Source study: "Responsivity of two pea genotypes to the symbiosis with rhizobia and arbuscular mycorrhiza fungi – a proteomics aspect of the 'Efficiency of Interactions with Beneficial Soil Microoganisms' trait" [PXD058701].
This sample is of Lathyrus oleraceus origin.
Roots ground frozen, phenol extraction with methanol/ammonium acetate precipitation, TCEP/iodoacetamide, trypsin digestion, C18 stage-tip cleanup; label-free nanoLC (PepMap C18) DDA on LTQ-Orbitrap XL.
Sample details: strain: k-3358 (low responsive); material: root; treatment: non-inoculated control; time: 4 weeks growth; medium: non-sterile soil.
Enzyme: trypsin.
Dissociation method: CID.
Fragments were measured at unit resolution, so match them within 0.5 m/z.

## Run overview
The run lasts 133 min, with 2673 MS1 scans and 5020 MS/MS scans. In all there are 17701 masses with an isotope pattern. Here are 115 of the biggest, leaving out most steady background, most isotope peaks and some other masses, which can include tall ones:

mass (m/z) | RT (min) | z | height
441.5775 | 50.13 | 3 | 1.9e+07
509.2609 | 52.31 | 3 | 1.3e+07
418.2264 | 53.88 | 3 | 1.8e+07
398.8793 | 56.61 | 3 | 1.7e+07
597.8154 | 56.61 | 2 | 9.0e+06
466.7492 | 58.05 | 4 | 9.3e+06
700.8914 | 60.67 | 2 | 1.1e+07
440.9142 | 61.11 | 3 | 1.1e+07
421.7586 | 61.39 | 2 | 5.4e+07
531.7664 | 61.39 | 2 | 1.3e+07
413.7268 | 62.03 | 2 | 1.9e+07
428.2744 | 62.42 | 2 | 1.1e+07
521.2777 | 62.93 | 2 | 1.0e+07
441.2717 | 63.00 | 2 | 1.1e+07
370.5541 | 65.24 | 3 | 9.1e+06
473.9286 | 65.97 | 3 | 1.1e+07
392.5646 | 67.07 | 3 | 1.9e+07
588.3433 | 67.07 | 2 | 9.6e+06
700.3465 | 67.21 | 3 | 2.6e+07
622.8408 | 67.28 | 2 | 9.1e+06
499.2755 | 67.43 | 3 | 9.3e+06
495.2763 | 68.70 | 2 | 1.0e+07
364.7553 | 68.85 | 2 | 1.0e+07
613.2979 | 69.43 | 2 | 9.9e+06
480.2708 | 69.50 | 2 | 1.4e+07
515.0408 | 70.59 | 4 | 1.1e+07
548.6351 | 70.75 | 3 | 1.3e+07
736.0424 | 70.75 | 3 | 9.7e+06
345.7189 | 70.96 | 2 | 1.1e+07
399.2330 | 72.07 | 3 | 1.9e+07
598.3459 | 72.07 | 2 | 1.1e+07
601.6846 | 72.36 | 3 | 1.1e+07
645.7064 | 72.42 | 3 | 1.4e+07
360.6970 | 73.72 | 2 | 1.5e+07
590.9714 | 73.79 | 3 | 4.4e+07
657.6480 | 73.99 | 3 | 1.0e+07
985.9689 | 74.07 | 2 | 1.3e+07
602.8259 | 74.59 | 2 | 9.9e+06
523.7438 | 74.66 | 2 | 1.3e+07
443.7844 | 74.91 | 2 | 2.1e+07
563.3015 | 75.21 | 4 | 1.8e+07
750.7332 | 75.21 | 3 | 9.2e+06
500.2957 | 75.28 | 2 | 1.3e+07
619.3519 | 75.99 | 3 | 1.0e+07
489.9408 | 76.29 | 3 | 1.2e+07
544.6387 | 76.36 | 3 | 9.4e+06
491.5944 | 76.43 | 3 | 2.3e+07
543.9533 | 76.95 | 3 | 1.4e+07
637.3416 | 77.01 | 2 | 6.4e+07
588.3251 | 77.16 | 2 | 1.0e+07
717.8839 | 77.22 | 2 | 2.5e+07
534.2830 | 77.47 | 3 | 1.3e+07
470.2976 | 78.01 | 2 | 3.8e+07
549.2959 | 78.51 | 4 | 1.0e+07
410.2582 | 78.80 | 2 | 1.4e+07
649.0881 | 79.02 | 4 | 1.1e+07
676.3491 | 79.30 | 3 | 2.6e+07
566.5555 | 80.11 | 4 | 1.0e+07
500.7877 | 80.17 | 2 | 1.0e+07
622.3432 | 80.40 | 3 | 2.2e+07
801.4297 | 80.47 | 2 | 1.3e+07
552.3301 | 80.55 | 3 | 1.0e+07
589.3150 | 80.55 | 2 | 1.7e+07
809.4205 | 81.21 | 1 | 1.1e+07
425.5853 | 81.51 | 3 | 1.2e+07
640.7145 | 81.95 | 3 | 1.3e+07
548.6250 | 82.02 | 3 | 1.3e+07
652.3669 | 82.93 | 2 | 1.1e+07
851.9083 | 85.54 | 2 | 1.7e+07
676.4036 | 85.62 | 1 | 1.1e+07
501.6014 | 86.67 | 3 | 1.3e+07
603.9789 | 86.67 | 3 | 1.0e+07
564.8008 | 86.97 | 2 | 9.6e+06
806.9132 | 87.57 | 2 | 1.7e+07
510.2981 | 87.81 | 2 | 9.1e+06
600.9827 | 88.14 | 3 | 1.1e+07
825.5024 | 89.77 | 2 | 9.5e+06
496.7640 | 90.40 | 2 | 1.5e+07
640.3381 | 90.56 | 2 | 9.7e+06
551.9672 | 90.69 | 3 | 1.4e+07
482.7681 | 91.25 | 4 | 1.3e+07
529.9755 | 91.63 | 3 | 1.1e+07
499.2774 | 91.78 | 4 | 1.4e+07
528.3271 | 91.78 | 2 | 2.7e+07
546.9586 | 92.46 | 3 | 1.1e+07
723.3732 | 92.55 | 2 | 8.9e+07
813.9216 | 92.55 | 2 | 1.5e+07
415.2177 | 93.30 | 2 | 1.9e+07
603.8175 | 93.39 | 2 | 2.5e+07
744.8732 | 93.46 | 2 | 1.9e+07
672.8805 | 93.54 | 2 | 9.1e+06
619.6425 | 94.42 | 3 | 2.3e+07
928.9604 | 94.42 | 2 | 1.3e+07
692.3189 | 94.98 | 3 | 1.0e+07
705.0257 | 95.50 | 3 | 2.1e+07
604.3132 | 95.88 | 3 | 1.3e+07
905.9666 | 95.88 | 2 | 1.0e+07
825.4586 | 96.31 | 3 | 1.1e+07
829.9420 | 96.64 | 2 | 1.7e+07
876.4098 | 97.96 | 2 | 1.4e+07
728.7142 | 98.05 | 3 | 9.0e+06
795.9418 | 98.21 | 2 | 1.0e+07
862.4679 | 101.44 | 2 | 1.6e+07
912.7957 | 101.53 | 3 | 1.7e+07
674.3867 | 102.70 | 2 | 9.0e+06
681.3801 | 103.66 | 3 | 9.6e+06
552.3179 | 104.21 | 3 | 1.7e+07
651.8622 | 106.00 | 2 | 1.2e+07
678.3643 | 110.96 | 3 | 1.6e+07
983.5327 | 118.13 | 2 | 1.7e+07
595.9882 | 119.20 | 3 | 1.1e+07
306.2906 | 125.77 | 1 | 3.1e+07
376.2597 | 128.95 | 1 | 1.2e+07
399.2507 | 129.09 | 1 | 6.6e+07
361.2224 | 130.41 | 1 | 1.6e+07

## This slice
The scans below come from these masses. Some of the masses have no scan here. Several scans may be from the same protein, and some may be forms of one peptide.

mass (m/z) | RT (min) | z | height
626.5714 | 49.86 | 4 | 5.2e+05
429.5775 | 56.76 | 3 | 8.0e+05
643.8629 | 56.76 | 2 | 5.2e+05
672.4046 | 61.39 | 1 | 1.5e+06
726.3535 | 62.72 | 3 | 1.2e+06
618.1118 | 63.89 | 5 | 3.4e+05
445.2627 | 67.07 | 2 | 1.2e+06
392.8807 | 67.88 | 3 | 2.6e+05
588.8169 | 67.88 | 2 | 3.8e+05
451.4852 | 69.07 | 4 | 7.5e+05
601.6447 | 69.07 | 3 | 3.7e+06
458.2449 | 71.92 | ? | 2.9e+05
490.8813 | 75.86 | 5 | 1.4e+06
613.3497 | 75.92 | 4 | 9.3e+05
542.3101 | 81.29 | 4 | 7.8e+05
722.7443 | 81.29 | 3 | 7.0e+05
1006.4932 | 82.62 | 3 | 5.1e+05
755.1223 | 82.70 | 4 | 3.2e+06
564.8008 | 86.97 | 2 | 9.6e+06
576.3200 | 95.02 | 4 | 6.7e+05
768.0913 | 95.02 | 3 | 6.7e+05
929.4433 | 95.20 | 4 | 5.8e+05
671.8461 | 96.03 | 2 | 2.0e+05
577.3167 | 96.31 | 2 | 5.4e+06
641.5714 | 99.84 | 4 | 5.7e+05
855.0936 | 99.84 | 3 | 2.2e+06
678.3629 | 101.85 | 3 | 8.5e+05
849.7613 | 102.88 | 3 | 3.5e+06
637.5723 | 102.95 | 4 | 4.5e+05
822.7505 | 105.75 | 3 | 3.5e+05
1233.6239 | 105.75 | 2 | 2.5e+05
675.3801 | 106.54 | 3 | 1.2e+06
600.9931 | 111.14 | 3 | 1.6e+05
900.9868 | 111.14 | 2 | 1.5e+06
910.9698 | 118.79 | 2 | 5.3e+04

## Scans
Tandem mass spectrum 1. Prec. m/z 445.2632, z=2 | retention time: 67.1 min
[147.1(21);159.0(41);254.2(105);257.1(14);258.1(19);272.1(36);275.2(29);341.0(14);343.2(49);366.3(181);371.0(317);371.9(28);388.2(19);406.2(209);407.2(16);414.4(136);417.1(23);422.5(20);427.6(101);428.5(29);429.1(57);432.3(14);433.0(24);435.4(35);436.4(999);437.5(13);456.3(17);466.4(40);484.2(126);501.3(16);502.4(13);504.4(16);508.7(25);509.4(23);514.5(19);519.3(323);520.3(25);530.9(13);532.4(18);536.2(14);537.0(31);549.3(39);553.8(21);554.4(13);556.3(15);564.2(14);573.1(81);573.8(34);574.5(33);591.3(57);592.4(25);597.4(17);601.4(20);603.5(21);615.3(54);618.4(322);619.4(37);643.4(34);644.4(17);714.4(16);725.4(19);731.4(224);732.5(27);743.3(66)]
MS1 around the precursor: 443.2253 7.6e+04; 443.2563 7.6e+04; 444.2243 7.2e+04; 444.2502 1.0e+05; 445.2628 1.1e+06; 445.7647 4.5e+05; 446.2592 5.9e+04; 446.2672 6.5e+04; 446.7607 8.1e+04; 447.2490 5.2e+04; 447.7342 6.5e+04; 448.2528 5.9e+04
Peptide matches:
1. GTLVLMQK: 99%
Protein: Lipoxygenase (KIW84_045830, A0A9D4XK01)
Explained peaks: [(147.1, "y1"), (159.0, "b2"), (254.2, "b3-H2O"), (272.1, "b3"), (275.2, "y2"), (343.2, "a4"), (366.3, "y6 2+"), (371.0, "b4"), (371.9, "b4 iso1"), (406.2, "y3"), (407.2, "y3 iso1"), (436.4, "precursor-H2O 2+"), (484.2, "b5"), (519.3, "y4"), (520.3, "y4 iso1"), (615.3, "b6"), (618.4, "y5"), (619.4, "y5 iso1"), (731.4, "y6"), (732.5, "y6 iso1"), (743.3, "b7")]

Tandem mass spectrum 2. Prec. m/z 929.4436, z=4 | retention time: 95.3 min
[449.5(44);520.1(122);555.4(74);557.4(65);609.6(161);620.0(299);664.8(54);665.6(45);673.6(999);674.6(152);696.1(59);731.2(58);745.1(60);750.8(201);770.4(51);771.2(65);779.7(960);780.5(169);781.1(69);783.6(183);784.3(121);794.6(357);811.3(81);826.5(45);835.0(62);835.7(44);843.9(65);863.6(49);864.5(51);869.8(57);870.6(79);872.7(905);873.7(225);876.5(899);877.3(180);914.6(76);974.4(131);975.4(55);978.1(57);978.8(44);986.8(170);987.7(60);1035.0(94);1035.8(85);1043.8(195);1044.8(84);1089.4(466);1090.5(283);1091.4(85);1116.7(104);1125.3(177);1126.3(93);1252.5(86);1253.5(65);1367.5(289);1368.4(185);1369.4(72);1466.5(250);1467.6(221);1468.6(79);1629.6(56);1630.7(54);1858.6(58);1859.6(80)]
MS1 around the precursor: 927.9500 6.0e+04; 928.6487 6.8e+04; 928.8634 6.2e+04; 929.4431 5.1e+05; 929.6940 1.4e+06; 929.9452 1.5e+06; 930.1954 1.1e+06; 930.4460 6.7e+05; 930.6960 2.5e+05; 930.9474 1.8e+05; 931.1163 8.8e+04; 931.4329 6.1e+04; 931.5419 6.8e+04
Peptide matches:
1. (pyro)-QEWDRIYDYDVYNDLGEPDKGQSYARPILGR: 99%
Protein: Lipoxygenase (KIW84_045830, A0A9D4XK01)
Explained peaks: [(555.4, "y5"), (609.6, "y11 2+"), (620.0, "y17 3+"), (673.6, "y12 2+"), (696.1, "y19 3+"), (731.2, "y13 2+"), (779.7, "y14 2+"), (783.6, "y21 3+"), (811.3, "b6"), (835.0, "y15-H2O 2+"), (843.9, "y15 2+"), (872.7, "y16 2+ or b13 2+"), (876.5, "y23 3+"), (914.6, "y24 3+"), (974.4, "b7"), (975.4, "b7 iso1"), (986.8, "y18 2+ or b15 2+"), (1035.0, "y19-NH3 2+ or y19-H2O 2+"), (1043.8, "y19 2+"), (1089.4, "b8"), (1090.5, "b8 iso1"), (1125.3, "y20 2+"), (1252.5, "b9"), (1253.5, "b9 iso1"), (1367.5, "b10"), (1368.4, "b10 iso1"), (1466.5, "b11"), (1467.6, "b11 iso1"), (1629.6, "b12"), (1630.7, "b12 iso1"), (1858.6, "b14"), (1859.6, "b14 iso1")]

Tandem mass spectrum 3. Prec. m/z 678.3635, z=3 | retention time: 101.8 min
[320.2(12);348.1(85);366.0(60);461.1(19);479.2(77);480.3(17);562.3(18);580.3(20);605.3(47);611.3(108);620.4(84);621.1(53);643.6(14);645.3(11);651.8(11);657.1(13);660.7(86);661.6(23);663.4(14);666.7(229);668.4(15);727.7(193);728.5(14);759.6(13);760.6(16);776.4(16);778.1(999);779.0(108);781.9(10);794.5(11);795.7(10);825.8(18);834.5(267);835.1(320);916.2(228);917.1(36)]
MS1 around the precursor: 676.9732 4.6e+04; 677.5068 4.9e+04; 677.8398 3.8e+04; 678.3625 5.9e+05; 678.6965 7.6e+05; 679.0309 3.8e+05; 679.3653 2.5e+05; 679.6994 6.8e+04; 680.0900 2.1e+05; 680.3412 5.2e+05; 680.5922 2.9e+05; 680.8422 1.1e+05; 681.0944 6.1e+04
Peptide matches:
1. DSYITTLNVFQAYTLKR: 90%
Protein: Phosphoenolpyruvate carboxylase (P51062)
Explained peaks: [(348.1, "b3-H2O"), (366.0, "b3"), (479.2, "b4"), (480.3, "b4 iso1"), (611.3, "y15 3+ or y10-H2O 2+"), (620.4, "y10 2+"), (727.7, "y12 2+"), (778.1, "y13 2+"), (834.5, "y14 2+"), (916.2, "y15 2+")]

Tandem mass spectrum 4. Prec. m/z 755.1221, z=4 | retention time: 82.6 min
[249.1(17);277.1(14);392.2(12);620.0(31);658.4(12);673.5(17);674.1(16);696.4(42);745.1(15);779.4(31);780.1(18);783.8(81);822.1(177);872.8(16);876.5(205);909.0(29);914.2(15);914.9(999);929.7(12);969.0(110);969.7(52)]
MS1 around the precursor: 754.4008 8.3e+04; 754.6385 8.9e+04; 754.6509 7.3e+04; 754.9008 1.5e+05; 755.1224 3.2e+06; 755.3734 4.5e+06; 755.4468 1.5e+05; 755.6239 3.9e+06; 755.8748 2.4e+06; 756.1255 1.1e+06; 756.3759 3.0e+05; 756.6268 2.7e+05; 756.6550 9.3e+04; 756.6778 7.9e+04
Compared with scan 2, this peptide measures about 697.29 Da lighter. Shared peaks include scan 2's y17 3+, y19 3+, y21 3+, y23 3+ and y24 3+.
Peptide matches:
1. IYDYDVYNDLGEPDKGQSYARPILGR: 90%
Protein: Lipoxygenase (KIW84_045830, A0A9D4XK01)
Explained peaks: [(620.0, "y17 3+"), (696.4, "y19 3+"), (783.8, "y21 3+"), (822.1, "y22 3+ or b21 3+"), (876.5, "y23 3+"), (914.9, "y24 3+"), (969.0, "y25 3+")]

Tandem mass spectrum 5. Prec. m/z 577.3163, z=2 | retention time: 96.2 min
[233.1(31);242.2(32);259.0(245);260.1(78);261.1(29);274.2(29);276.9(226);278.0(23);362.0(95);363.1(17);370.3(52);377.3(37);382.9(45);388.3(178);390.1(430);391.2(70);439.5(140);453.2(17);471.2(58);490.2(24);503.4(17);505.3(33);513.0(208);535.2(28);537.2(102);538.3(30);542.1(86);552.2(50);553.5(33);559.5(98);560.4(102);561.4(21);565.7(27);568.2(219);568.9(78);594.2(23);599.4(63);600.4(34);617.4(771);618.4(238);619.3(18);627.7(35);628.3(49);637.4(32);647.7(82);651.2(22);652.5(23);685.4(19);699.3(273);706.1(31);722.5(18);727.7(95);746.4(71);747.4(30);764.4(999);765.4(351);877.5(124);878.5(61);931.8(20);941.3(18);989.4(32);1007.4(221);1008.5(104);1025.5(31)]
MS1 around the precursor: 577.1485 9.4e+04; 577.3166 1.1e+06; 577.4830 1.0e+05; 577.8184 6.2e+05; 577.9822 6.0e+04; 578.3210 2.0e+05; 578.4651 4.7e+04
Peptide matches:
1. (ac)-SFLFGGDKIK: 99%
Protein: Lipoxygenase (KIW84_045830, A0A9D4XK01)
Explained peaks: [(242.2, "y2-H2O"), (259.0, "b2-H2O"), (276.9, "b2"), (370.3, "y3-H2O"), (382.9, "y7 2+"), (388.3, "y3"), (390.1, "b3"), (391.2, "b3 iso1"), (439.5, "y8 2+"), (503.4, "y4"), (513.0, "y9 2+"), (537.2, "b4"), (538.3, "b4 iso1"), (560.4, "y5"), (561.4, "y5 iso1"), (568.2, "precursor-H2O 2+"), (594.2, "b5"), (599.4, "y6-H2O"), (617.4, "y6"), (618.4, "y6 iso1"), (651.2, "b6"), (746.4, "y7-H2O"), (764.4, "y7"), (765.4, "y7 iso1"), (877.5, "y8"), (878.5, "y8 iso1"), (989.4, "b9-H2O"), (1007.4, "b9"), (1008.5, "b9 iso1")]

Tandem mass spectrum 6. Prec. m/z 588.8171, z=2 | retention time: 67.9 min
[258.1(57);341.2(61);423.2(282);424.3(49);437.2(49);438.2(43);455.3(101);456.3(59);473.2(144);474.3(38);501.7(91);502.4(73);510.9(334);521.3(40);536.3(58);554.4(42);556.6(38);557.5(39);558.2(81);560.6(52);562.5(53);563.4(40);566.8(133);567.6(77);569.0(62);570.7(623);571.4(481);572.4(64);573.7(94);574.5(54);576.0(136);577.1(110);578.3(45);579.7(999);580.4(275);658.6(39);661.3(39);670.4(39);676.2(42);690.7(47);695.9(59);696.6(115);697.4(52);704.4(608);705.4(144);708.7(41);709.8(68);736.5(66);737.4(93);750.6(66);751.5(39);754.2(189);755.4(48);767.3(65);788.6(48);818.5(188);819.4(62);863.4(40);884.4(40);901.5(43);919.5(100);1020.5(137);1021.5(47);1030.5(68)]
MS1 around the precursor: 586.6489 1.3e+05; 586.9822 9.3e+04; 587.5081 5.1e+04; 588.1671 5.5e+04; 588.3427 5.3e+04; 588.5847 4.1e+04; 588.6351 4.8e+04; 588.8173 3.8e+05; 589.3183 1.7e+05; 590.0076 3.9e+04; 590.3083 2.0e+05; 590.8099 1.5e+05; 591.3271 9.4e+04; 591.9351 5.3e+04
Peptide matches:
1. GVTTNPAIFEK: 99%
Protein: Transaldolase (KIW84_071042, A0A9D4VI08)
Explained peaks: [(341.2, "b4-H2O"), (423.2, "y3"), (424.3, "y3 iso1"), (455.3, "b5-H2O"), (473.2, "b5"), (474.3, "b5 iso1"), (501.7, "y9-H2O 2+"), (510.9, "y9 2+"), (536.3, "y4"), (579.7, "precursor-H2O 2+"), (704.4, "y6"), (705.4, "y6 iso1"), (736.5, "b8-H2O"), (737.4, "b8-NH3"), (818.5, "y7"), (819.4, "y7 iso1"), (884.4, "b9-NH3"), (919.5, "y8"), (1020.5, "y9"), (1021.5, "y9 iso1"), (1030.5, "b10")]

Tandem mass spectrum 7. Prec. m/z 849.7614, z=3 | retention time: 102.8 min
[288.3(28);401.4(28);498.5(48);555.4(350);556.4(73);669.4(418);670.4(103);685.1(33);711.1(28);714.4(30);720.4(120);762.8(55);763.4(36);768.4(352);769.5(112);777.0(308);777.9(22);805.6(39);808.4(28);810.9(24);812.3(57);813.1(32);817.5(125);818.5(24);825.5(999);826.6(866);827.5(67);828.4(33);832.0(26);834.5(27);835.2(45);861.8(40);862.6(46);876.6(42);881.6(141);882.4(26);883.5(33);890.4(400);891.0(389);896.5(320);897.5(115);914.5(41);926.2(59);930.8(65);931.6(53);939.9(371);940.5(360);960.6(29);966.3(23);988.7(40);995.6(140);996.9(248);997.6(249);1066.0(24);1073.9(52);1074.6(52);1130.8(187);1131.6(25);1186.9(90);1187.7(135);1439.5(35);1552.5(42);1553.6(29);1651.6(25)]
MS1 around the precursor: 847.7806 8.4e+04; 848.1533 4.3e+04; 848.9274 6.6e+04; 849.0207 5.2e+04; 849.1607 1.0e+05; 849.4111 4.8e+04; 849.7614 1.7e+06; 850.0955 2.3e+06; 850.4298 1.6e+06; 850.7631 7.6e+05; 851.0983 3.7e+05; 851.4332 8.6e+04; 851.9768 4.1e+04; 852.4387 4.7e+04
Peptide matches:
1. SAWMTDEEFGREIVAGVNPGLIR: 90%
Protein: Lipoxygenase (KIW84_045830, A0A9D4XK01)
Explained peaks: [(288.3, "y2"), (401.4, "y3"), (498.5, "y10 2+"), (555.4, "y5"), (556.4, "y5 iso1"), (669.4, "y6"), (670.4, "y6 iso1"), (720.4, "b12 2+"), (768.4, "y7"), (769.5, "y7 iso1"), (777.0, "b13 2+"), (808.4, "y8-NH3"), (817.5, "b14-H2O 2+"), (825.5, "y8"), (861.8, "b15 2+"), (881.6, "b16-H2O 2+"), (890.4, "b16 2+"), (896.5, "y9"), (897.5, "y9 iso1"), (939.9, "b17 2+"), (995.6, "y10"), (996.9, "b18 2+"), (1073.9, "b20 2+"), (1130.8, "b21 2+"), (1186.9, "b22 2+"), (1439.5, "b12"), (1552.5, "b13"), (1553.6, "b13 iso1"), (1651.6, "b14")]

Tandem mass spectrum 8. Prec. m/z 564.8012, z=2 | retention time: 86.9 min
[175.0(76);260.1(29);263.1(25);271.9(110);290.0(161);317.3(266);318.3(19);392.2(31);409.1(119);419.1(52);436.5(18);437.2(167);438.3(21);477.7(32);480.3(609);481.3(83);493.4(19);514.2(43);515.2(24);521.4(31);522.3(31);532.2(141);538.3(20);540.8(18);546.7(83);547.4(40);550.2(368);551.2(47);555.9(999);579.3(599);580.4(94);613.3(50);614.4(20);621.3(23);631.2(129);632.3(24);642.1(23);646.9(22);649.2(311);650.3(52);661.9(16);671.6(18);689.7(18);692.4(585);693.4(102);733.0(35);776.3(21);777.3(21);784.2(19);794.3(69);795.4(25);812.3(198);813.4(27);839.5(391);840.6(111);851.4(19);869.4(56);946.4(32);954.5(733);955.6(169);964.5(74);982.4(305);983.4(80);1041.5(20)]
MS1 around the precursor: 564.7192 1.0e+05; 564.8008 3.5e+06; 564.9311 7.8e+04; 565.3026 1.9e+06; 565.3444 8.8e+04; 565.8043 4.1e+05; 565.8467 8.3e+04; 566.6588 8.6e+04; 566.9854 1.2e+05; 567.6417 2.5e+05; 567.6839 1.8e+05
Peptide matches:
1. SSDFLVYGLK: 99%
Protein: Lipoxygenase (KIW84_045830, A0A9D4XK01)
Explained peaks: [(175.0, "b2"), (260.1, "y2"), (271.9, "b3-H2O"), (290.0, "b3"), (317.3, "y3"), (409.1, "a4"), (419.1, "b4-H2O"), (437.2, "b4"), (438.3, "b4 iso1"), (477.7, "y8 2+"), (480.3, "y4"), (481.3, "y4 iso1"), (521.4, "y9 2+"), (532.2, "b5-H2O"), (550.2, "b5"), (551.2, "b5 iso1"), (555.9, "precursor-H2O 2+"), (579.3, "y5"), (580.4, "y5 iso1"), (621.3, "a6"), (631.2, "b6-H2O"), (632.3, "b6-H2O iso1"), (649.2, "b6"), (650.3, "b6 iso1"), (692.4, "y6"), (693.4, "y6 iso1"), (794.3, "b7-H2O"), (812.3, "b7"), (813.4, "b7 iso1"), (839.5, "y7"), (840.6, "y7 iso1"), (851.4, "b8-H2O"), (869.4, "b8"), (954.5, "y8"), (955.6, "y8 iso1"), (964.5, "b9-H2O"), (982.4, "b9"), (983.4, "b9 iso1")]

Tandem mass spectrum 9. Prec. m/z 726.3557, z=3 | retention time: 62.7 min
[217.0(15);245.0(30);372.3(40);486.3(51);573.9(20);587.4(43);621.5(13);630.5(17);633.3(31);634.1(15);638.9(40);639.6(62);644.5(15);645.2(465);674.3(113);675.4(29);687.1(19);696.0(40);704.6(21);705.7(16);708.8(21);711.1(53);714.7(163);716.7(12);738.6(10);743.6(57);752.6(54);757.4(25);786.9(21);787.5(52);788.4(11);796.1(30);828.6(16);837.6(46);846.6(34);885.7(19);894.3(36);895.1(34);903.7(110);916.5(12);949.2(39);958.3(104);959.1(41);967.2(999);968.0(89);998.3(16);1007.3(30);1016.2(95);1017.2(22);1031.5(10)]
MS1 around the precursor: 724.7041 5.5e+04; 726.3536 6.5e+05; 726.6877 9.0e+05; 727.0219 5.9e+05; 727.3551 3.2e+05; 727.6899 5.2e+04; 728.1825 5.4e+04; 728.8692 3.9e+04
Peptide matches:
1. LMPEKGTPEYDELSTNPQK: 99%
Protein: a variant or close relative of Lipoxygenase (KIW84_045830, A0A9D4XK01)
Explained peaks: [(245.0, "b2"), (372.3, "y3"), (486.3, "y4"), (573.9, "b10 2+"), (587.4, "y5"), (645.2, "y17 3+"), (674.3, "y6"), (675.4, "y6 iso1"), (696.0, "b12 2+"), (711.1, "y12 2+"), (757.4, "b7"), (786.9, "b14-H2O 2+"), (787.5, "y7"), (788.4, "y7 iso1"), (796.1, "b14 2+"), (846.6, "b15 2+"), (903.7, "b16 2+"), (916.5, "y8"), (958.3, "y17-H2O 2+"), (967.2, "y17 2+"), (1016.2, "b18 2+"), (1031.5, "y9")]

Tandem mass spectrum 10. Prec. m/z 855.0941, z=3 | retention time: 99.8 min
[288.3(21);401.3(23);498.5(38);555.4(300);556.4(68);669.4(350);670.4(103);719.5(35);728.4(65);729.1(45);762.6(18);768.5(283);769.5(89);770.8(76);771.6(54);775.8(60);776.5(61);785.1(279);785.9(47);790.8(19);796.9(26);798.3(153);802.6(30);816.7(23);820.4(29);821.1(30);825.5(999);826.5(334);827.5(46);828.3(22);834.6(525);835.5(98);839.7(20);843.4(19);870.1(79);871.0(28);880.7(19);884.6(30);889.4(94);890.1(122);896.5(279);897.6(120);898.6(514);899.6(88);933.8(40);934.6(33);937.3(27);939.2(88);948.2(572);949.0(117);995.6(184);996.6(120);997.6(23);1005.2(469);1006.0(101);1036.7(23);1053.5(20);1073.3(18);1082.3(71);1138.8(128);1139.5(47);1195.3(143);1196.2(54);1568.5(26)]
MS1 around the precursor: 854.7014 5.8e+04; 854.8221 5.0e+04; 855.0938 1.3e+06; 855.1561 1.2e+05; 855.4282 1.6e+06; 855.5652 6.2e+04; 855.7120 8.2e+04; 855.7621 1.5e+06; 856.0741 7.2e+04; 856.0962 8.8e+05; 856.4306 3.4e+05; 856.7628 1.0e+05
Against scan 7, the neutral mass is about 16.00 Da heavier. Recurring here: that scan's y3, y5, y6, y7, y8, y9, y10 and y10 2+. Shifted by that mass, divided by the ion's charge: scan 7's b12 2+ to 728.4, b13 to 1568.5, b13 2+ to 785.1, b15 2+ to 870.1, b16 2+ to 898.6.
Peptide matches:
1. SAWM(ox)TDEEFGREIVAGVNPGLIR: 98%
Protein: Lipoxygenase (KIW84_045830, A0A9D4XK01)
Explained peaks: [(288.3, "y2"), (401.3, "y3"), (498.5, "y10 2+"), (555.4, "y5"), (556.4, "y5 iso1"), (669.4, "y6"), (670.4, "y6 iso1"), (728.4, "b12 2+"), (768.5, "y7"), (769.5, "y7 iso1"), (785.1, "b13 2+"), (825.5, "y8"), (826.5, "y8 iso1"), (834.6, "b14 2+"), (870.1, "b15 2+"), (889.4, "b16-H2O 2+"), (896.5, "y9"), (897.6, "y9 iso1"), (898.6, "b16 2+"), (939.2, "b17-H2O 2+"), (948.2, "b17 2+"), (995.6, "y10"), (996.6, "y10 iso1"), (1005.2, "b18 2+"), (1036.7, "y19 2+"), (1138.8, "b21 2+"), (1195.3, "b22 2+"), (1568.5, "b13")]

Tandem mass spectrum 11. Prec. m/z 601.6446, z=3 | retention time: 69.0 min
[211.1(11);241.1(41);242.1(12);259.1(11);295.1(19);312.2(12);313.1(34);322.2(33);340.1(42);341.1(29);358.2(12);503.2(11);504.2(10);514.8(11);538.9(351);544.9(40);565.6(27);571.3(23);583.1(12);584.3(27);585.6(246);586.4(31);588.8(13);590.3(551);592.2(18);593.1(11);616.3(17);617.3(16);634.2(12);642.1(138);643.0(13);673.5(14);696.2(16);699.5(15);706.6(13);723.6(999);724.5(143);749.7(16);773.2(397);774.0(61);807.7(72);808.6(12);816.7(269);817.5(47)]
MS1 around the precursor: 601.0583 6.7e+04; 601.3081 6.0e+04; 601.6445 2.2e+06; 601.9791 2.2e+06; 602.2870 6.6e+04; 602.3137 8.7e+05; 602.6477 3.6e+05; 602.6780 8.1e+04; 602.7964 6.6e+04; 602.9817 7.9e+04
Peptide matches:
1. GNSVYIPRDEAFGHLK: 90%
Protein: Lipoxygenase (KIW84_045830, A0A9D4XK01)
Explained peaks: [(241.1, "b3-H2O"), (340.1, "b4-H2O"), (544.9, "y14 3+"), (584.3, "y5-NH3"), (585.6, "y10 2+"), (642.1, "y11 2+"), (723.6, "y12 2+"), (773.2, "y13 2+"), (816.7, "y14 2+")]

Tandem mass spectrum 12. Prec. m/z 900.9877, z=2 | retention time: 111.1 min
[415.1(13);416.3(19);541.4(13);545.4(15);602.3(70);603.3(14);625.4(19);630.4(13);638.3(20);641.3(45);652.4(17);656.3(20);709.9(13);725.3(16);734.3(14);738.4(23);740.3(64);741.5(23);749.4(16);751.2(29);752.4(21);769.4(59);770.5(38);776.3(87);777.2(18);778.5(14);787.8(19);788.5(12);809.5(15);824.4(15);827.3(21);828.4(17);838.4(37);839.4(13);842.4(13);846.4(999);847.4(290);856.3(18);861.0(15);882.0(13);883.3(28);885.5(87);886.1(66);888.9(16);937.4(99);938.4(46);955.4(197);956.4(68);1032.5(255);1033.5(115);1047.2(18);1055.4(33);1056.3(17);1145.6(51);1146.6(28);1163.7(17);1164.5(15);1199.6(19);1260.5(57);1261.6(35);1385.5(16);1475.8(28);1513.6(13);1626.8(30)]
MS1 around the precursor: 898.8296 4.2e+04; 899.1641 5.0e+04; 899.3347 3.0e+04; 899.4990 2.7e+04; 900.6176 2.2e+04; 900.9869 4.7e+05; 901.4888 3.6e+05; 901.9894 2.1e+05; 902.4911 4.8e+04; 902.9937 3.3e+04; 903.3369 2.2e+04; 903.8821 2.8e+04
Peptide matches:
1. LLVSQDLWPFGEQLR: 99%
Protein: Phosphoenolpyruvate carboxylase (P51062) (or a close relative)
Explained peaks: [(602.3, "y5"), (603.3, "y5 iso1"), (638.3, "b6-H2O"), (656.3, "b6"), (738.4, "y12 2+"), (749.4, "y6"), (769.4, "b7"), (770.5, "b7 iso1"), (846.4, "y7"), (847.4, "y7 iso1"), (937.4, "b8-H2O"), (955.4, "b8"), (956.4, "b8 iso1"), (1032.5, "y8"), (1033.5, "y8 iso1"), (1145.6, "y9"), (1146.6, "y9 iso1"), (1199.6, "b10"), (1260.5, "y10"), (1261.6, "y10 iso1"), (1475.8, "y12"), (1626.8, "b14")]

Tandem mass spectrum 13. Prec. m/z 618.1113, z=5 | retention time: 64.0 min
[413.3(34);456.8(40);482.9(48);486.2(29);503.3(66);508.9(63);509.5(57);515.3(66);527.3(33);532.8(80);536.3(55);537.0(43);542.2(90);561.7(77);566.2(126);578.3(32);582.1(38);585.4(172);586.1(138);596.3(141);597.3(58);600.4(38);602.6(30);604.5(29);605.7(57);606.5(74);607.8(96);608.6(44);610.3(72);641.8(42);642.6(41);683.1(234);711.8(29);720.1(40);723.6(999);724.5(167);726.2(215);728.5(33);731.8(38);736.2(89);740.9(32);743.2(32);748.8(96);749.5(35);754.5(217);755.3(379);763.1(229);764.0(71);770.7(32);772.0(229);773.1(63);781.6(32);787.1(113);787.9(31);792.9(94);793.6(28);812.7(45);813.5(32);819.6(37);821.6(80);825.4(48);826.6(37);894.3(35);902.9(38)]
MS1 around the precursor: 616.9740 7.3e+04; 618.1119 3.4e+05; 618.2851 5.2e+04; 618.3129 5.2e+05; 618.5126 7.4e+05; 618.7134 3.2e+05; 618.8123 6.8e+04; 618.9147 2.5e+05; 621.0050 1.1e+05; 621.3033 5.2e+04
Peptide matches:
1. KPTATDPNSESRGNSVYIPRDEAFGHLK: 90%
Protein: Lipoxygenase (KIW84_045830, A0A9D4XK01)
Explained peaks: [(585.4, "y10 2+"), (723.6, "y12 2+"), (763.1, "b15-H2O 2+ or b21 3+"), (772.0, "b15 2+"), (792.9, "y21 3+"), (821.6, "b16 2+"), (825.4, "b8")]

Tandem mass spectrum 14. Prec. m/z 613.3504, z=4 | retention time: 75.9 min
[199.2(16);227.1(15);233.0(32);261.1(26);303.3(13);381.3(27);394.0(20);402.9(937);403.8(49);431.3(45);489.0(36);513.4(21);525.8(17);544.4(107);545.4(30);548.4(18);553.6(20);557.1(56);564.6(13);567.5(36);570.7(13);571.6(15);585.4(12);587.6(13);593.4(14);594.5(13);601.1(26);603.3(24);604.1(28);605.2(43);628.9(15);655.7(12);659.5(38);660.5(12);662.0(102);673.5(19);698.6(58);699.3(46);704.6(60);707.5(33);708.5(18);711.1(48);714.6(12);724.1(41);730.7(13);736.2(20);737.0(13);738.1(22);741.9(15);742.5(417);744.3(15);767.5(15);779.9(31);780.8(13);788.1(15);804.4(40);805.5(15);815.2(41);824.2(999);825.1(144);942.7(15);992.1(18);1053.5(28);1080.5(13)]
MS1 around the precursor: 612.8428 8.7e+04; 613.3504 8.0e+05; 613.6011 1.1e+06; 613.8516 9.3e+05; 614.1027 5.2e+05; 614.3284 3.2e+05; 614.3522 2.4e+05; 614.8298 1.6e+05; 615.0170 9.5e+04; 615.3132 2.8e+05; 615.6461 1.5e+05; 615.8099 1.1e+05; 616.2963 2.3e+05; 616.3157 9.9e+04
Peptide matches:
1. LLLQVATHKEVLEGDPYLKQR: 99%
Protein: Phosphoenolpyruvate carboxylase (P51062)
Explained peaks: [(402.9, "y6 2+"), (431.3, "y3"), (489.0, "y8 2+"), (544.4, "y4"), (545.4, "y4 iso1"), (567.5, "b5"), (659.5, "y11 2+"), (662.0, "y17 3+"), (707.5, "y5"), (708.5, "y5 iso1"), (724.1, "y12 2+"), (738.1, "b13 2+"), (742.5, "y19 3+"), (804.4, "y6"), (805.5, "y6 iso1"), (824.2, "b15 2+")]

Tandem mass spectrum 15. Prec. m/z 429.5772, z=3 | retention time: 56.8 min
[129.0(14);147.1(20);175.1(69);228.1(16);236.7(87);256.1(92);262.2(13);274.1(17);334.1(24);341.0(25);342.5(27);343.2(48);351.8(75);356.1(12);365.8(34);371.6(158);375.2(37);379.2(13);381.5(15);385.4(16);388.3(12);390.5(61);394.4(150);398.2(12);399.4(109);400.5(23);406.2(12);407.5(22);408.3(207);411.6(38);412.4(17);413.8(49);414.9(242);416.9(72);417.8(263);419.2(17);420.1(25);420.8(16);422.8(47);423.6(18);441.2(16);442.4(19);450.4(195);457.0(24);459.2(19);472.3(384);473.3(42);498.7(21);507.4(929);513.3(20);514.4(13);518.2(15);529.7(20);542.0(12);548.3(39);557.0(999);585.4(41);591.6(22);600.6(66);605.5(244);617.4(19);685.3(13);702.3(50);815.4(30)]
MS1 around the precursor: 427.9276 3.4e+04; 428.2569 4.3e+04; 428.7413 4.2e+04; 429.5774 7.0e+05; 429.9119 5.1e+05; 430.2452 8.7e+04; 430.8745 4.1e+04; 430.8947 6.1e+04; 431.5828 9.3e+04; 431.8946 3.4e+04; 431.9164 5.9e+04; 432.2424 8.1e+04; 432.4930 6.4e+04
Peptide matches:
1. SSVNASRLPLSR: 99%
Protein: Phosphoenolpyruvate carboxylase (P51062)
Explained peaks: [(147.1, "a2"), (236.7, "y4 2+"), (256.1, "b3-H2O"), (351.8, "b7 2+"), (371.6, "y10 3+ or y6 2+"), (375.2, "y3"), (399.4, "b8-H2O 2+"), (408.3, "b8 2+"), (414.9, "y7 2+"), (450.4, "y8 2+"), (457.0, "b9 2+"), (472.3, "y4"), (473.3, "y4 iso1"), (507.4, "y9 2+"), (557.0, "y10 2+ or b11 2+"), (585.4, "y5"), (600.6, "y11 2+"), (702.3, "b7"), (815.4, "b8")]

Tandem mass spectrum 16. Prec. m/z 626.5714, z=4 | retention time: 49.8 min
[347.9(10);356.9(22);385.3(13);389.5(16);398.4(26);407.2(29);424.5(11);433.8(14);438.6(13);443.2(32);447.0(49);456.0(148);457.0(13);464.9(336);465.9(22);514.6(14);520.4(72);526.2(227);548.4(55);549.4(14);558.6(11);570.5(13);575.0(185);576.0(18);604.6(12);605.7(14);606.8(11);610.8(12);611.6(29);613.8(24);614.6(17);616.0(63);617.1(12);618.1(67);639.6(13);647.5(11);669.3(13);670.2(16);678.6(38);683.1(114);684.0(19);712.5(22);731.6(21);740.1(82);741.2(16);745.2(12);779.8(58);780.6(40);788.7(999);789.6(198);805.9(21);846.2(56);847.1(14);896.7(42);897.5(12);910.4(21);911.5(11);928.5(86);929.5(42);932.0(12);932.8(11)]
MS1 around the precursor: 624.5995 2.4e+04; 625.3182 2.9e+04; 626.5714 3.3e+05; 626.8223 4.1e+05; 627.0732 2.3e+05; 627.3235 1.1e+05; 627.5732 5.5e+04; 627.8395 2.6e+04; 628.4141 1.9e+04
Peptide matches:
1. TGRKPTATDPNSESRGNSVYIPR: 99%
Protein: Lipoxygenase (KIW84_045830, A0A9D4XK01)
Explained peaks: [(356.9, "b7 2+"), (407.2, "b8 2+"), (443.2, "b4"), (456.0, "y12 3+ or b9-H2O 2+"), (464.9, "b9 2+"), (526.2, "y14 3+"), (548.4, "y4"), (549.4, "y4 iso1"), (575.0, "y10 2+"), (678.6, "b13 2+"), (683.1, "y12 2+"), (712.5, "b7"), (740.1, "y13 2+"), (788.7, "y14 2+"), (846.2, "y15 2+"), (896.7, "y16 2+"), (910.4, "b9-H2O"), (911.5, "b9-H2O iso1"), (928.5, "b9"), (929.5, "b9 iso1")]

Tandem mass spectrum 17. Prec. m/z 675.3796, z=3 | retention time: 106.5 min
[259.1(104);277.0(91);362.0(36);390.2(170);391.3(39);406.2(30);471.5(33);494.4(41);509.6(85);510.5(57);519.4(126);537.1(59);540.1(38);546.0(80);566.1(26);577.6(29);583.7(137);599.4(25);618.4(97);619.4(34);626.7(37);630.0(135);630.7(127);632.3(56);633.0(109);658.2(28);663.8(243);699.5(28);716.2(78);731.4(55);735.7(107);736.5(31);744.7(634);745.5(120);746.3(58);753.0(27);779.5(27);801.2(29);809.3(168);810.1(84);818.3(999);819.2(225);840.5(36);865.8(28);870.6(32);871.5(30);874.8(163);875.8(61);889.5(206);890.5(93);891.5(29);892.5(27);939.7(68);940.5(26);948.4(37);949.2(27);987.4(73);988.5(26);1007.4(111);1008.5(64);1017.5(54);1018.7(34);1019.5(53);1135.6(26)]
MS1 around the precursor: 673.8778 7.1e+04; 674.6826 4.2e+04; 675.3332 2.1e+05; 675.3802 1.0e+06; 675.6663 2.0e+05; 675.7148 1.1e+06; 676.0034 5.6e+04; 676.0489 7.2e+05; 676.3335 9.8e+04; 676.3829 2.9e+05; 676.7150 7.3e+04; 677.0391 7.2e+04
Compared with scan 5, the neutral mass is about 870.50 Da heavier. The peaks in common include that scan's b2, b3, b4 and b9. Shifted by that mass, divided by the ion's charge: scan 5's y7 2+ to 818.3 (y15 2+ here), y8 2+ to 874.8 (y16 2+ here).
Peptide matches:
1. (ac)-SFLFGGDKIKGTLVLMQK: 99%
Protein: Lipoxygenase (KIW84_045830, A0A9D4XK01)
Explained peaks: [(259.1, "b2-H2O"), (277.0, "b2"), (390.2, "b3"), (391.3, "b3 iso1"), (406.2, "y3"), (509.6, "y9 2+"), (519.4, "y4"), (537.1, "b4"), (546.0, "y15 3+"), (618.4, "y5"), (619.4, "y5 iso1"), (630.0, "y11 2+"), (716.2, "y13 2+"), (731.4, "y6"), (744.7, "y14 2+"), (818.3, "y15 2+"), (874.8, "y16 2+"), (889.5, "y8"), (890.5, "y8 iso1"), (1007.4, "b9"), (1008.5, "b9 iso1"), (1017.5, "y9"), (1018.7, "y9 iso1"), (1135.6, "b10")]

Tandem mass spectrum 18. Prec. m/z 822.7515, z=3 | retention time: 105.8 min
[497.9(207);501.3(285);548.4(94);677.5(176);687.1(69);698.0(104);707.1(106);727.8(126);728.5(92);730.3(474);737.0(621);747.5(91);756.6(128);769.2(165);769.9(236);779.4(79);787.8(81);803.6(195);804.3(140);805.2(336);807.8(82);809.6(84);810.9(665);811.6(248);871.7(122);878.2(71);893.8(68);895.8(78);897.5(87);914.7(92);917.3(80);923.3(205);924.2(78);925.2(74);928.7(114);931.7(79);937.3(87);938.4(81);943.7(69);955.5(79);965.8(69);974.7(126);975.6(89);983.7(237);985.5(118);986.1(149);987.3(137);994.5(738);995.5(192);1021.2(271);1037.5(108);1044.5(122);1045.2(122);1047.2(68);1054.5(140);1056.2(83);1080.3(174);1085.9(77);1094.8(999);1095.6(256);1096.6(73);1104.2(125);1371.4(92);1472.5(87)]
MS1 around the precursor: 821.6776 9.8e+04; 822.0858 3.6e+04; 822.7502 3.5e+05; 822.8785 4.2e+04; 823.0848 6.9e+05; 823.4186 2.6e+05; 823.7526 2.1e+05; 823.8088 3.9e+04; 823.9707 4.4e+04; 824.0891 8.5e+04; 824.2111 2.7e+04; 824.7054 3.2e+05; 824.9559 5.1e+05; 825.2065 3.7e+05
Peptide matches:
1. IFFANNTFVTSETPSPLVYYR: 90%
Protein: Lipoxygenase (KIW84_045830, A0A9D4XK01)
Explained peaks: [(497.9, "y8 2+"), (501.3, "y3"), (548.4, "y9 2+"), (677.5, "b12-H2O 2+"), (698.0, "y12-H2O 2+"), (707.1, "y12 2+"), (737.0, "b13 2+"), (747.5, "y13-H2O 2+"), (756.6, "y13 2+"), (897.5, "y7"), (955.5, "b8"), (974.7, "b18-H2O 2+"), (983.7, "b18 2+"), (985.5, "y17-H2O 2+"), (994.5, "y8"), (995.5, "y8 iso1"), (1021.2, "y18-H2O 2+"), (1037.5, "b9-NH3"), (1054.5, "b9"), (1056.2, "b19-H2O 2+"), (1094.8, "y19-H2O 2+"), (1095.6, "y9"), (1096.6, "y9 iso1")]

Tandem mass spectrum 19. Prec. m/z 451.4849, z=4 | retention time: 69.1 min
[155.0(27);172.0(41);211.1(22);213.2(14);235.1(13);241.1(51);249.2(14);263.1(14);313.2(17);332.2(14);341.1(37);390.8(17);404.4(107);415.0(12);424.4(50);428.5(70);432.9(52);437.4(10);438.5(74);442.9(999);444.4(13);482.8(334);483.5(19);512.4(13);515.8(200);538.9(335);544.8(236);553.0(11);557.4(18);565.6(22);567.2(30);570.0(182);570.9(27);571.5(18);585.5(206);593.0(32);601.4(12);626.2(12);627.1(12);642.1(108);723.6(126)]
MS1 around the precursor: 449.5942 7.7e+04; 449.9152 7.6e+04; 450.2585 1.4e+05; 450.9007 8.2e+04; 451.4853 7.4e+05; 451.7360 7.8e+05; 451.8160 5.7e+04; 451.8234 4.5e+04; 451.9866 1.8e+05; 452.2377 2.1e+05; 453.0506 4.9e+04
Same neutral mass as scan 11, in a different charge state and at about the same time. Shared peaks include that scan's y10 2+, y11 2+, y12 2+ and y14 3+.
Peptide matches:
1. GNSVYIPRDEAFGHLK: 99%
Protein: Lipoxygenase (KIW84_045830, A0A9D4XK01)
Explained peaks: [(155.0, "b2-NH3"), (172.0, "b2"), (241.1, "b3-H2O"), (341.1, "b4-NH3"), (428.5, "y11 3+"), (482.8, "y12 3+"), (515.8, "y13 3+"), (538.9, "y14-H2O 3+"), (544.8, "y14 3+"), (585.5, "y10 2+"), (593.0, "b11-H2O 2+"), (642.1, "y11 2+"), (723.6, "y12 2+")]

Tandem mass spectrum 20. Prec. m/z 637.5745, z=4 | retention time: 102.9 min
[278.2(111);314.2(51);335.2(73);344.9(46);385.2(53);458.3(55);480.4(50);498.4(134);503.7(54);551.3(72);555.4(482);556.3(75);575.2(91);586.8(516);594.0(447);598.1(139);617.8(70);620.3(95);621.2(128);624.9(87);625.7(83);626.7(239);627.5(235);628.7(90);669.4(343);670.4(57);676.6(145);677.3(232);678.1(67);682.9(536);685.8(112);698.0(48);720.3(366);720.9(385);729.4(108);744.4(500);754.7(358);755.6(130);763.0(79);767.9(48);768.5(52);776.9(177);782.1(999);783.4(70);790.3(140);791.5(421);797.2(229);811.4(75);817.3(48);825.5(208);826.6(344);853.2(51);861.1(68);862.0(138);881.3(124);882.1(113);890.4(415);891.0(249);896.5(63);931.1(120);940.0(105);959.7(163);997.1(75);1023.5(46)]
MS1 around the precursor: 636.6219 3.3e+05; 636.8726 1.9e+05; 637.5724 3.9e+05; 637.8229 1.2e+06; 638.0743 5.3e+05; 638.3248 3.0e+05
The same neutral mass as scan 7, in a different charge state and at about the same time. The peaks in common include scan 7's b17 2+, b18 2+, y5, y6, y7, y8, y9 and y10 2+.
Peptide matches:
1. SAWMTDEEFGREIVAGVNPGLIR: 90%
Protein: Lipoxygenase (KIW84_045830, A0A9D4XK01)
Explained peaks: [(278.2, "y5 2+"), (335.2, "y6 2+"), (498.4, "y10 2+"), (555.4, "y5"), (556.3, "y5 iso1"), (669.4, "y6"), (670.4, "y6 iso1"), (720.3, "b12 2+"), (767.9, "b13-H2O 2+"), (768.5, "y7"), (776.9, "b13 2+"), (797.2, "y21 3+"), (825.5, "y8"), (826.6, "b14 2+"), (862.0, "b15 2+"), (890.4, "b16 2+"), (896.5, "y9"), (931.1, "b17-H2O 2+"), (940.0, "b17 2+"), (997.1, "b18 2+")]

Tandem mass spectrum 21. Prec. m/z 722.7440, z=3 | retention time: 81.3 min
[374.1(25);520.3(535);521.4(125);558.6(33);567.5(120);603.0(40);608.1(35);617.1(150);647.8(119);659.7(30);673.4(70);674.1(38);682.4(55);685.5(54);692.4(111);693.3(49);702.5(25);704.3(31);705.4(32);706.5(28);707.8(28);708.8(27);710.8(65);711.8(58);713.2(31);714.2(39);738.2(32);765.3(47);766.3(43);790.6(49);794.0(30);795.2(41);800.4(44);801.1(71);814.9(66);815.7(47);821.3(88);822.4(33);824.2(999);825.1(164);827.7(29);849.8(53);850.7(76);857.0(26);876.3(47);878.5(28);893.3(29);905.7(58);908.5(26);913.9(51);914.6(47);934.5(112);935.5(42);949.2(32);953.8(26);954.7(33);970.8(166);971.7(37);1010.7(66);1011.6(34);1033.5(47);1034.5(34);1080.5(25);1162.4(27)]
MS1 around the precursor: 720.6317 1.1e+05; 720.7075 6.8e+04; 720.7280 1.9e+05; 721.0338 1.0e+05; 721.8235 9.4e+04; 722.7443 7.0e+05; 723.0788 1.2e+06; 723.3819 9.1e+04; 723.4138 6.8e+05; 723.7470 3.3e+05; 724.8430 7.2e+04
Against scan 14, this peptide measures about 284.16 Da lighter. Recurring here: that scan's b15 2+. Shifted by that mass, divided by the ion's charge: scan 14's y6 to 520.3 (y4 here), y19 3+ to 647.8 (y17 3+ here).
Peptide matches:
1. LLLQVATHKEVLEGDPYLK: 99%
Protein: Phosphoenolpyruvate carboxylase (P51062)
Explained peaks: [(520.3, "y4"), (521.4, "y4 iso1"), (567.5, "b5 or b10 2+"), (617.1, "b11 2+"), (647.8, "y17 3+"), (692.4, "y6"), (693.3, "y6 iso1"), (800.4, "y14 2+"), (821.3, "y7"), (822.4, "y7 iso1"), (824.2, "b15 2+"), (934.5, "y8"), (935.5, "y8 iso1"), (970.8, "y17 2+"), (1033.5, "y9"), (1034.5, "y9 iso1")]

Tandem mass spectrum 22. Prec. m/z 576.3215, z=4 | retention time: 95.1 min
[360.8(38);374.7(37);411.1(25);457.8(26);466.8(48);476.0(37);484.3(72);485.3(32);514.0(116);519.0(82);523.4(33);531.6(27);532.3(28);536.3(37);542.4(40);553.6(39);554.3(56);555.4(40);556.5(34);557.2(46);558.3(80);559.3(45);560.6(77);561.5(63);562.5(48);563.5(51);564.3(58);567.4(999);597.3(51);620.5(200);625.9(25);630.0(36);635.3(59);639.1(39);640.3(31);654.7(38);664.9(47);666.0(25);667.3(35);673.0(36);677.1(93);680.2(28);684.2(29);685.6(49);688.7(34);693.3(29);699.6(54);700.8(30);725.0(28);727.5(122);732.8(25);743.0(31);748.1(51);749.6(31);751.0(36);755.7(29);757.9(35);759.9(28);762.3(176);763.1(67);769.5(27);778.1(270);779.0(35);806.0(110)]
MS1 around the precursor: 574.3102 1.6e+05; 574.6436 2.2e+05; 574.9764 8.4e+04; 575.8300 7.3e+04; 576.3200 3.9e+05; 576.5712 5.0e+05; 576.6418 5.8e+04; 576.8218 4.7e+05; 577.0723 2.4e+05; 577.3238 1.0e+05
Compared with scan 3, this peptide measures about 269.19 Da heavier. Recurring here: scan 3's y10 2+, y12 2+ and y13 2+. Shifted by that mass: that scan's b3 to 635.3 (b5 here).
Peptide matches:
1. LRDSYITTLNVFQAYTLKR: 99%
Protein: Phosphoenolpyruvate carboxylase (P51062)
Explained peaks: [(514.0, "y8 2+"), (519.0, "y13 3+"), (620.5, "y10 2+"), (635.3, "b5"), (677.1, "y11 2+"), (727.5, "y12 2+"), (778.1, "y13 2+")]

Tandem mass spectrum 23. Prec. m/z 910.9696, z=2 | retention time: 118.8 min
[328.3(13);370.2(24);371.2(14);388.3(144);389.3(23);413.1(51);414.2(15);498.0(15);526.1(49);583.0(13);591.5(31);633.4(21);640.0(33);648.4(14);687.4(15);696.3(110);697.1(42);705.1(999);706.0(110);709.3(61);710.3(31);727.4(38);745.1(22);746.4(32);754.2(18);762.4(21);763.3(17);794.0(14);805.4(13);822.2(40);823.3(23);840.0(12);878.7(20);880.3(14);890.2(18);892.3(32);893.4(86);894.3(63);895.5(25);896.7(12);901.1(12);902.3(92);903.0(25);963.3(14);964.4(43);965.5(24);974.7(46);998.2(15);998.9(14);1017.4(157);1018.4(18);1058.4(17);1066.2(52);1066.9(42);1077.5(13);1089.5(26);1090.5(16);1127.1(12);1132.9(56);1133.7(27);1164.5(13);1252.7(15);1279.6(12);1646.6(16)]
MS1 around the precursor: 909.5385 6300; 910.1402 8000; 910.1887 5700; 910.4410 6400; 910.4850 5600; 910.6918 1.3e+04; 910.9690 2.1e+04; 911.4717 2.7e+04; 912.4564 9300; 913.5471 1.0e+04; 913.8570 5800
Peptide matches:
1. (pyro)-QSVDLNSIAFLFDGRR: 99%
Protein: a variant or close relative of Small ubiquitin- modifier 1 (KIW84_054888, A0A9D5AKP3)
Explained peaks: [(370.2, "y3-H2O"), (388.3, "y3"), (389.3, "y3 iso1"), (413.1, "b4"), (414.2, "b4 iso1"), (526.1, "b5"), (591.5, "y10 2+"), (633.4, "y5-NH3"), (696.3, "y12-H2O 2+ or y12-NH3 2+"), (705.1, "y12 2+"), (709.3, "b7-H2O"), (727.4, "b7"), (746.4, "y6-NH3"), (762.4, "y13 2+"), (822.2, "b8-H2O"), (892.3, "y7-H2O"), (893.4, "b9-H2O or y7-NH3"), (902.3, "precursor-H2O 2+"), (964.4, "y8-NH3"), (965.5, "y8-NH3 iso1")]

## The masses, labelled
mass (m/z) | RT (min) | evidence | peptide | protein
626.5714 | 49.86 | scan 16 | TGRKPTATDPNSESRGNSVYIPR | Lipoxygenase (A0A9D4XK01)
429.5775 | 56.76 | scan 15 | SSVNASRLPLSR | Phosphoenolpyruvate carboxylase (P51062)
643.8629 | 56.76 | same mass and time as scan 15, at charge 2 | SSVNASRLPLSR | Phosphoenolpyruvate carboxylase (P51062)
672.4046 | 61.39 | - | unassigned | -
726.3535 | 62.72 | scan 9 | LMPEKGTPEYDELSTNPQK | a variant or close relative of Lipoxygenase (A0A9D4XK01)
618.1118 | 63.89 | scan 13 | KPTATDPNSESRGNSVYIPRDEAFGHLK | Lipoxygenase (A0A9D4XK01)
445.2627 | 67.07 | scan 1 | GTLVLMQK | Lipoxygenase (A0A9D4XK01)
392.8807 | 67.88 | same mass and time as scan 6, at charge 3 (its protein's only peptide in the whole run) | GVTTNPAIFEK | Transaldolase (A0A9D4VI08) (rests on one peptide)
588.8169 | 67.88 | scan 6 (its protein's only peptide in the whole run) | GVTTNPAIFEK | Transaldolase (A0A9D4VI08) (rests on one peptide)
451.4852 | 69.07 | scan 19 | GNSVYIPRDEAFGHLK | Lipoxygenase (A0A9D4XK01)
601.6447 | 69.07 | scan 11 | GNSVYIPRDEAFGHLK | Lipoxygenase (A0A9D4XK01)
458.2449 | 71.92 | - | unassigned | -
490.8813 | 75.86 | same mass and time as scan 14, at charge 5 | LLLQVATHKEVLEGDPYLKQR | Phosphoenolpyruvate carboxylase (P51062)
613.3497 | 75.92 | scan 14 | LLLQVATHKEVLEGDPYLKQR | Phosphoenolpyruvate carboxylase (P51062)
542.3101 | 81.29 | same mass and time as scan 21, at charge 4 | LLLQVATHKEVLEGDPYLK | Phosphoenolpyruvate carboxylase (P51062)
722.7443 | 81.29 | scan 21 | LLLQVATHKEVLEGDPYLK | Phosphoenolpyruvate carboxylase (P51062)
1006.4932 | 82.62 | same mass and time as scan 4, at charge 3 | IYDYDVYNDLGEPDKGQSYARPILGR | Lipoxygenase (A0A9D4XK01)
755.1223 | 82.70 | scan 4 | IYDYDVYNDLGEPDKGQSYARPILGR | Lipoxygenase (A0A9D4XK01)
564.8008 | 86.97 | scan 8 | SSDFLVYGLK | Lipoxygenase (A0A9D4XK01)
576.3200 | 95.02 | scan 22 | LRDSYITTLNVFQAYTLKR | Phosphoenolpyruvate carboxylase (P51062)
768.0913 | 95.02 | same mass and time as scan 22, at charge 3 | LRDSYITTLNVFQAYTLKR | Phosphoenolpyruvate carboxylase (P51062)
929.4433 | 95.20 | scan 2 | (pyro)-QEWDRIYDYDVYNDLGEPDKGQSYARPILGR | Lipoxygenase (A0A9D4XK01)
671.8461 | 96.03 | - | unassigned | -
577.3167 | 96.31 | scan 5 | (ac)-SFLFGGDKIK | Lipoxygenase (A0A9D4XK01)
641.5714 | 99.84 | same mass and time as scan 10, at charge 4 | SAWM(ox)TDEEFGREIVAGVNPGLIR | Lipoxygenase (A0A9D4XK01)
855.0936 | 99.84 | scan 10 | SAWM(ox)TDEEFGREIVAGVNPGLIR | Lipoxygenase (A0A9D4XK01)
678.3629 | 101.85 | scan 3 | DSYITTLNVFQAYTLKR | Phosphoenolpyruvate carboxylase (P51062)
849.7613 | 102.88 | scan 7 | SAWMTDEEFGREIVAGVNPGLIR | Lipoxygenase (A0A9D4XK01)
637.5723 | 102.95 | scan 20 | SAWMTDEEFGREIVAGVNPGLIR | Lipoxygenase (A0A9D4XK01)
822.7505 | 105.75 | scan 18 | IFFANNTFVTSETPSPLVYYR | Lipoxygenase (A0A9D4XK01)
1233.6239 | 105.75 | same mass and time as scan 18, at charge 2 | IFFANNTFVTSETPSPLVYYR | Lipoxygenase (A0A9D4XK01)
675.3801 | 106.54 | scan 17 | (ac)-SFLFGGDKIKGTLVLMQK | Lipoxygenase (A0A9D4XK01)
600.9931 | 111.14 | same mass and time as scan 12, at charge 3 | LLVSQDLWPFGEQLR | Phosphoenolpyruvate carboxylase (P51062) (or a close relative)
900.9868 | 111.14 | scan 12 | LLVSQDLWPFGEQLR | Phosphoenolpyruvate carboxylase (P51062) (or a close relative)
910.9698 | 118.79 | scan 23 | (pyro)-QSVDLNSIAFLFDGRR | a variant or close relative of Small ubiquitin- modifier 1 (A0A9D5AKP3)

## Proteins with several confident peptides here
- Scans 1, 2, 4, 5, 7, 8, 9, 10, 11, 13, 16, 17, 18, 19 and 20: 12 peptides of Lipoxygenase (KIW84_045830, A0A9D4XK01) or of its close relatives.
- Scans 3, 12, 14, 15, 21 and 22: 6 peptides of Phosphoenolpyruvate carboxylase (P51062). These scans cover residues 842-856, 865-885, 888-906 and 912-923 of its 967 residues. 1 of the peptides could also come from a close relative.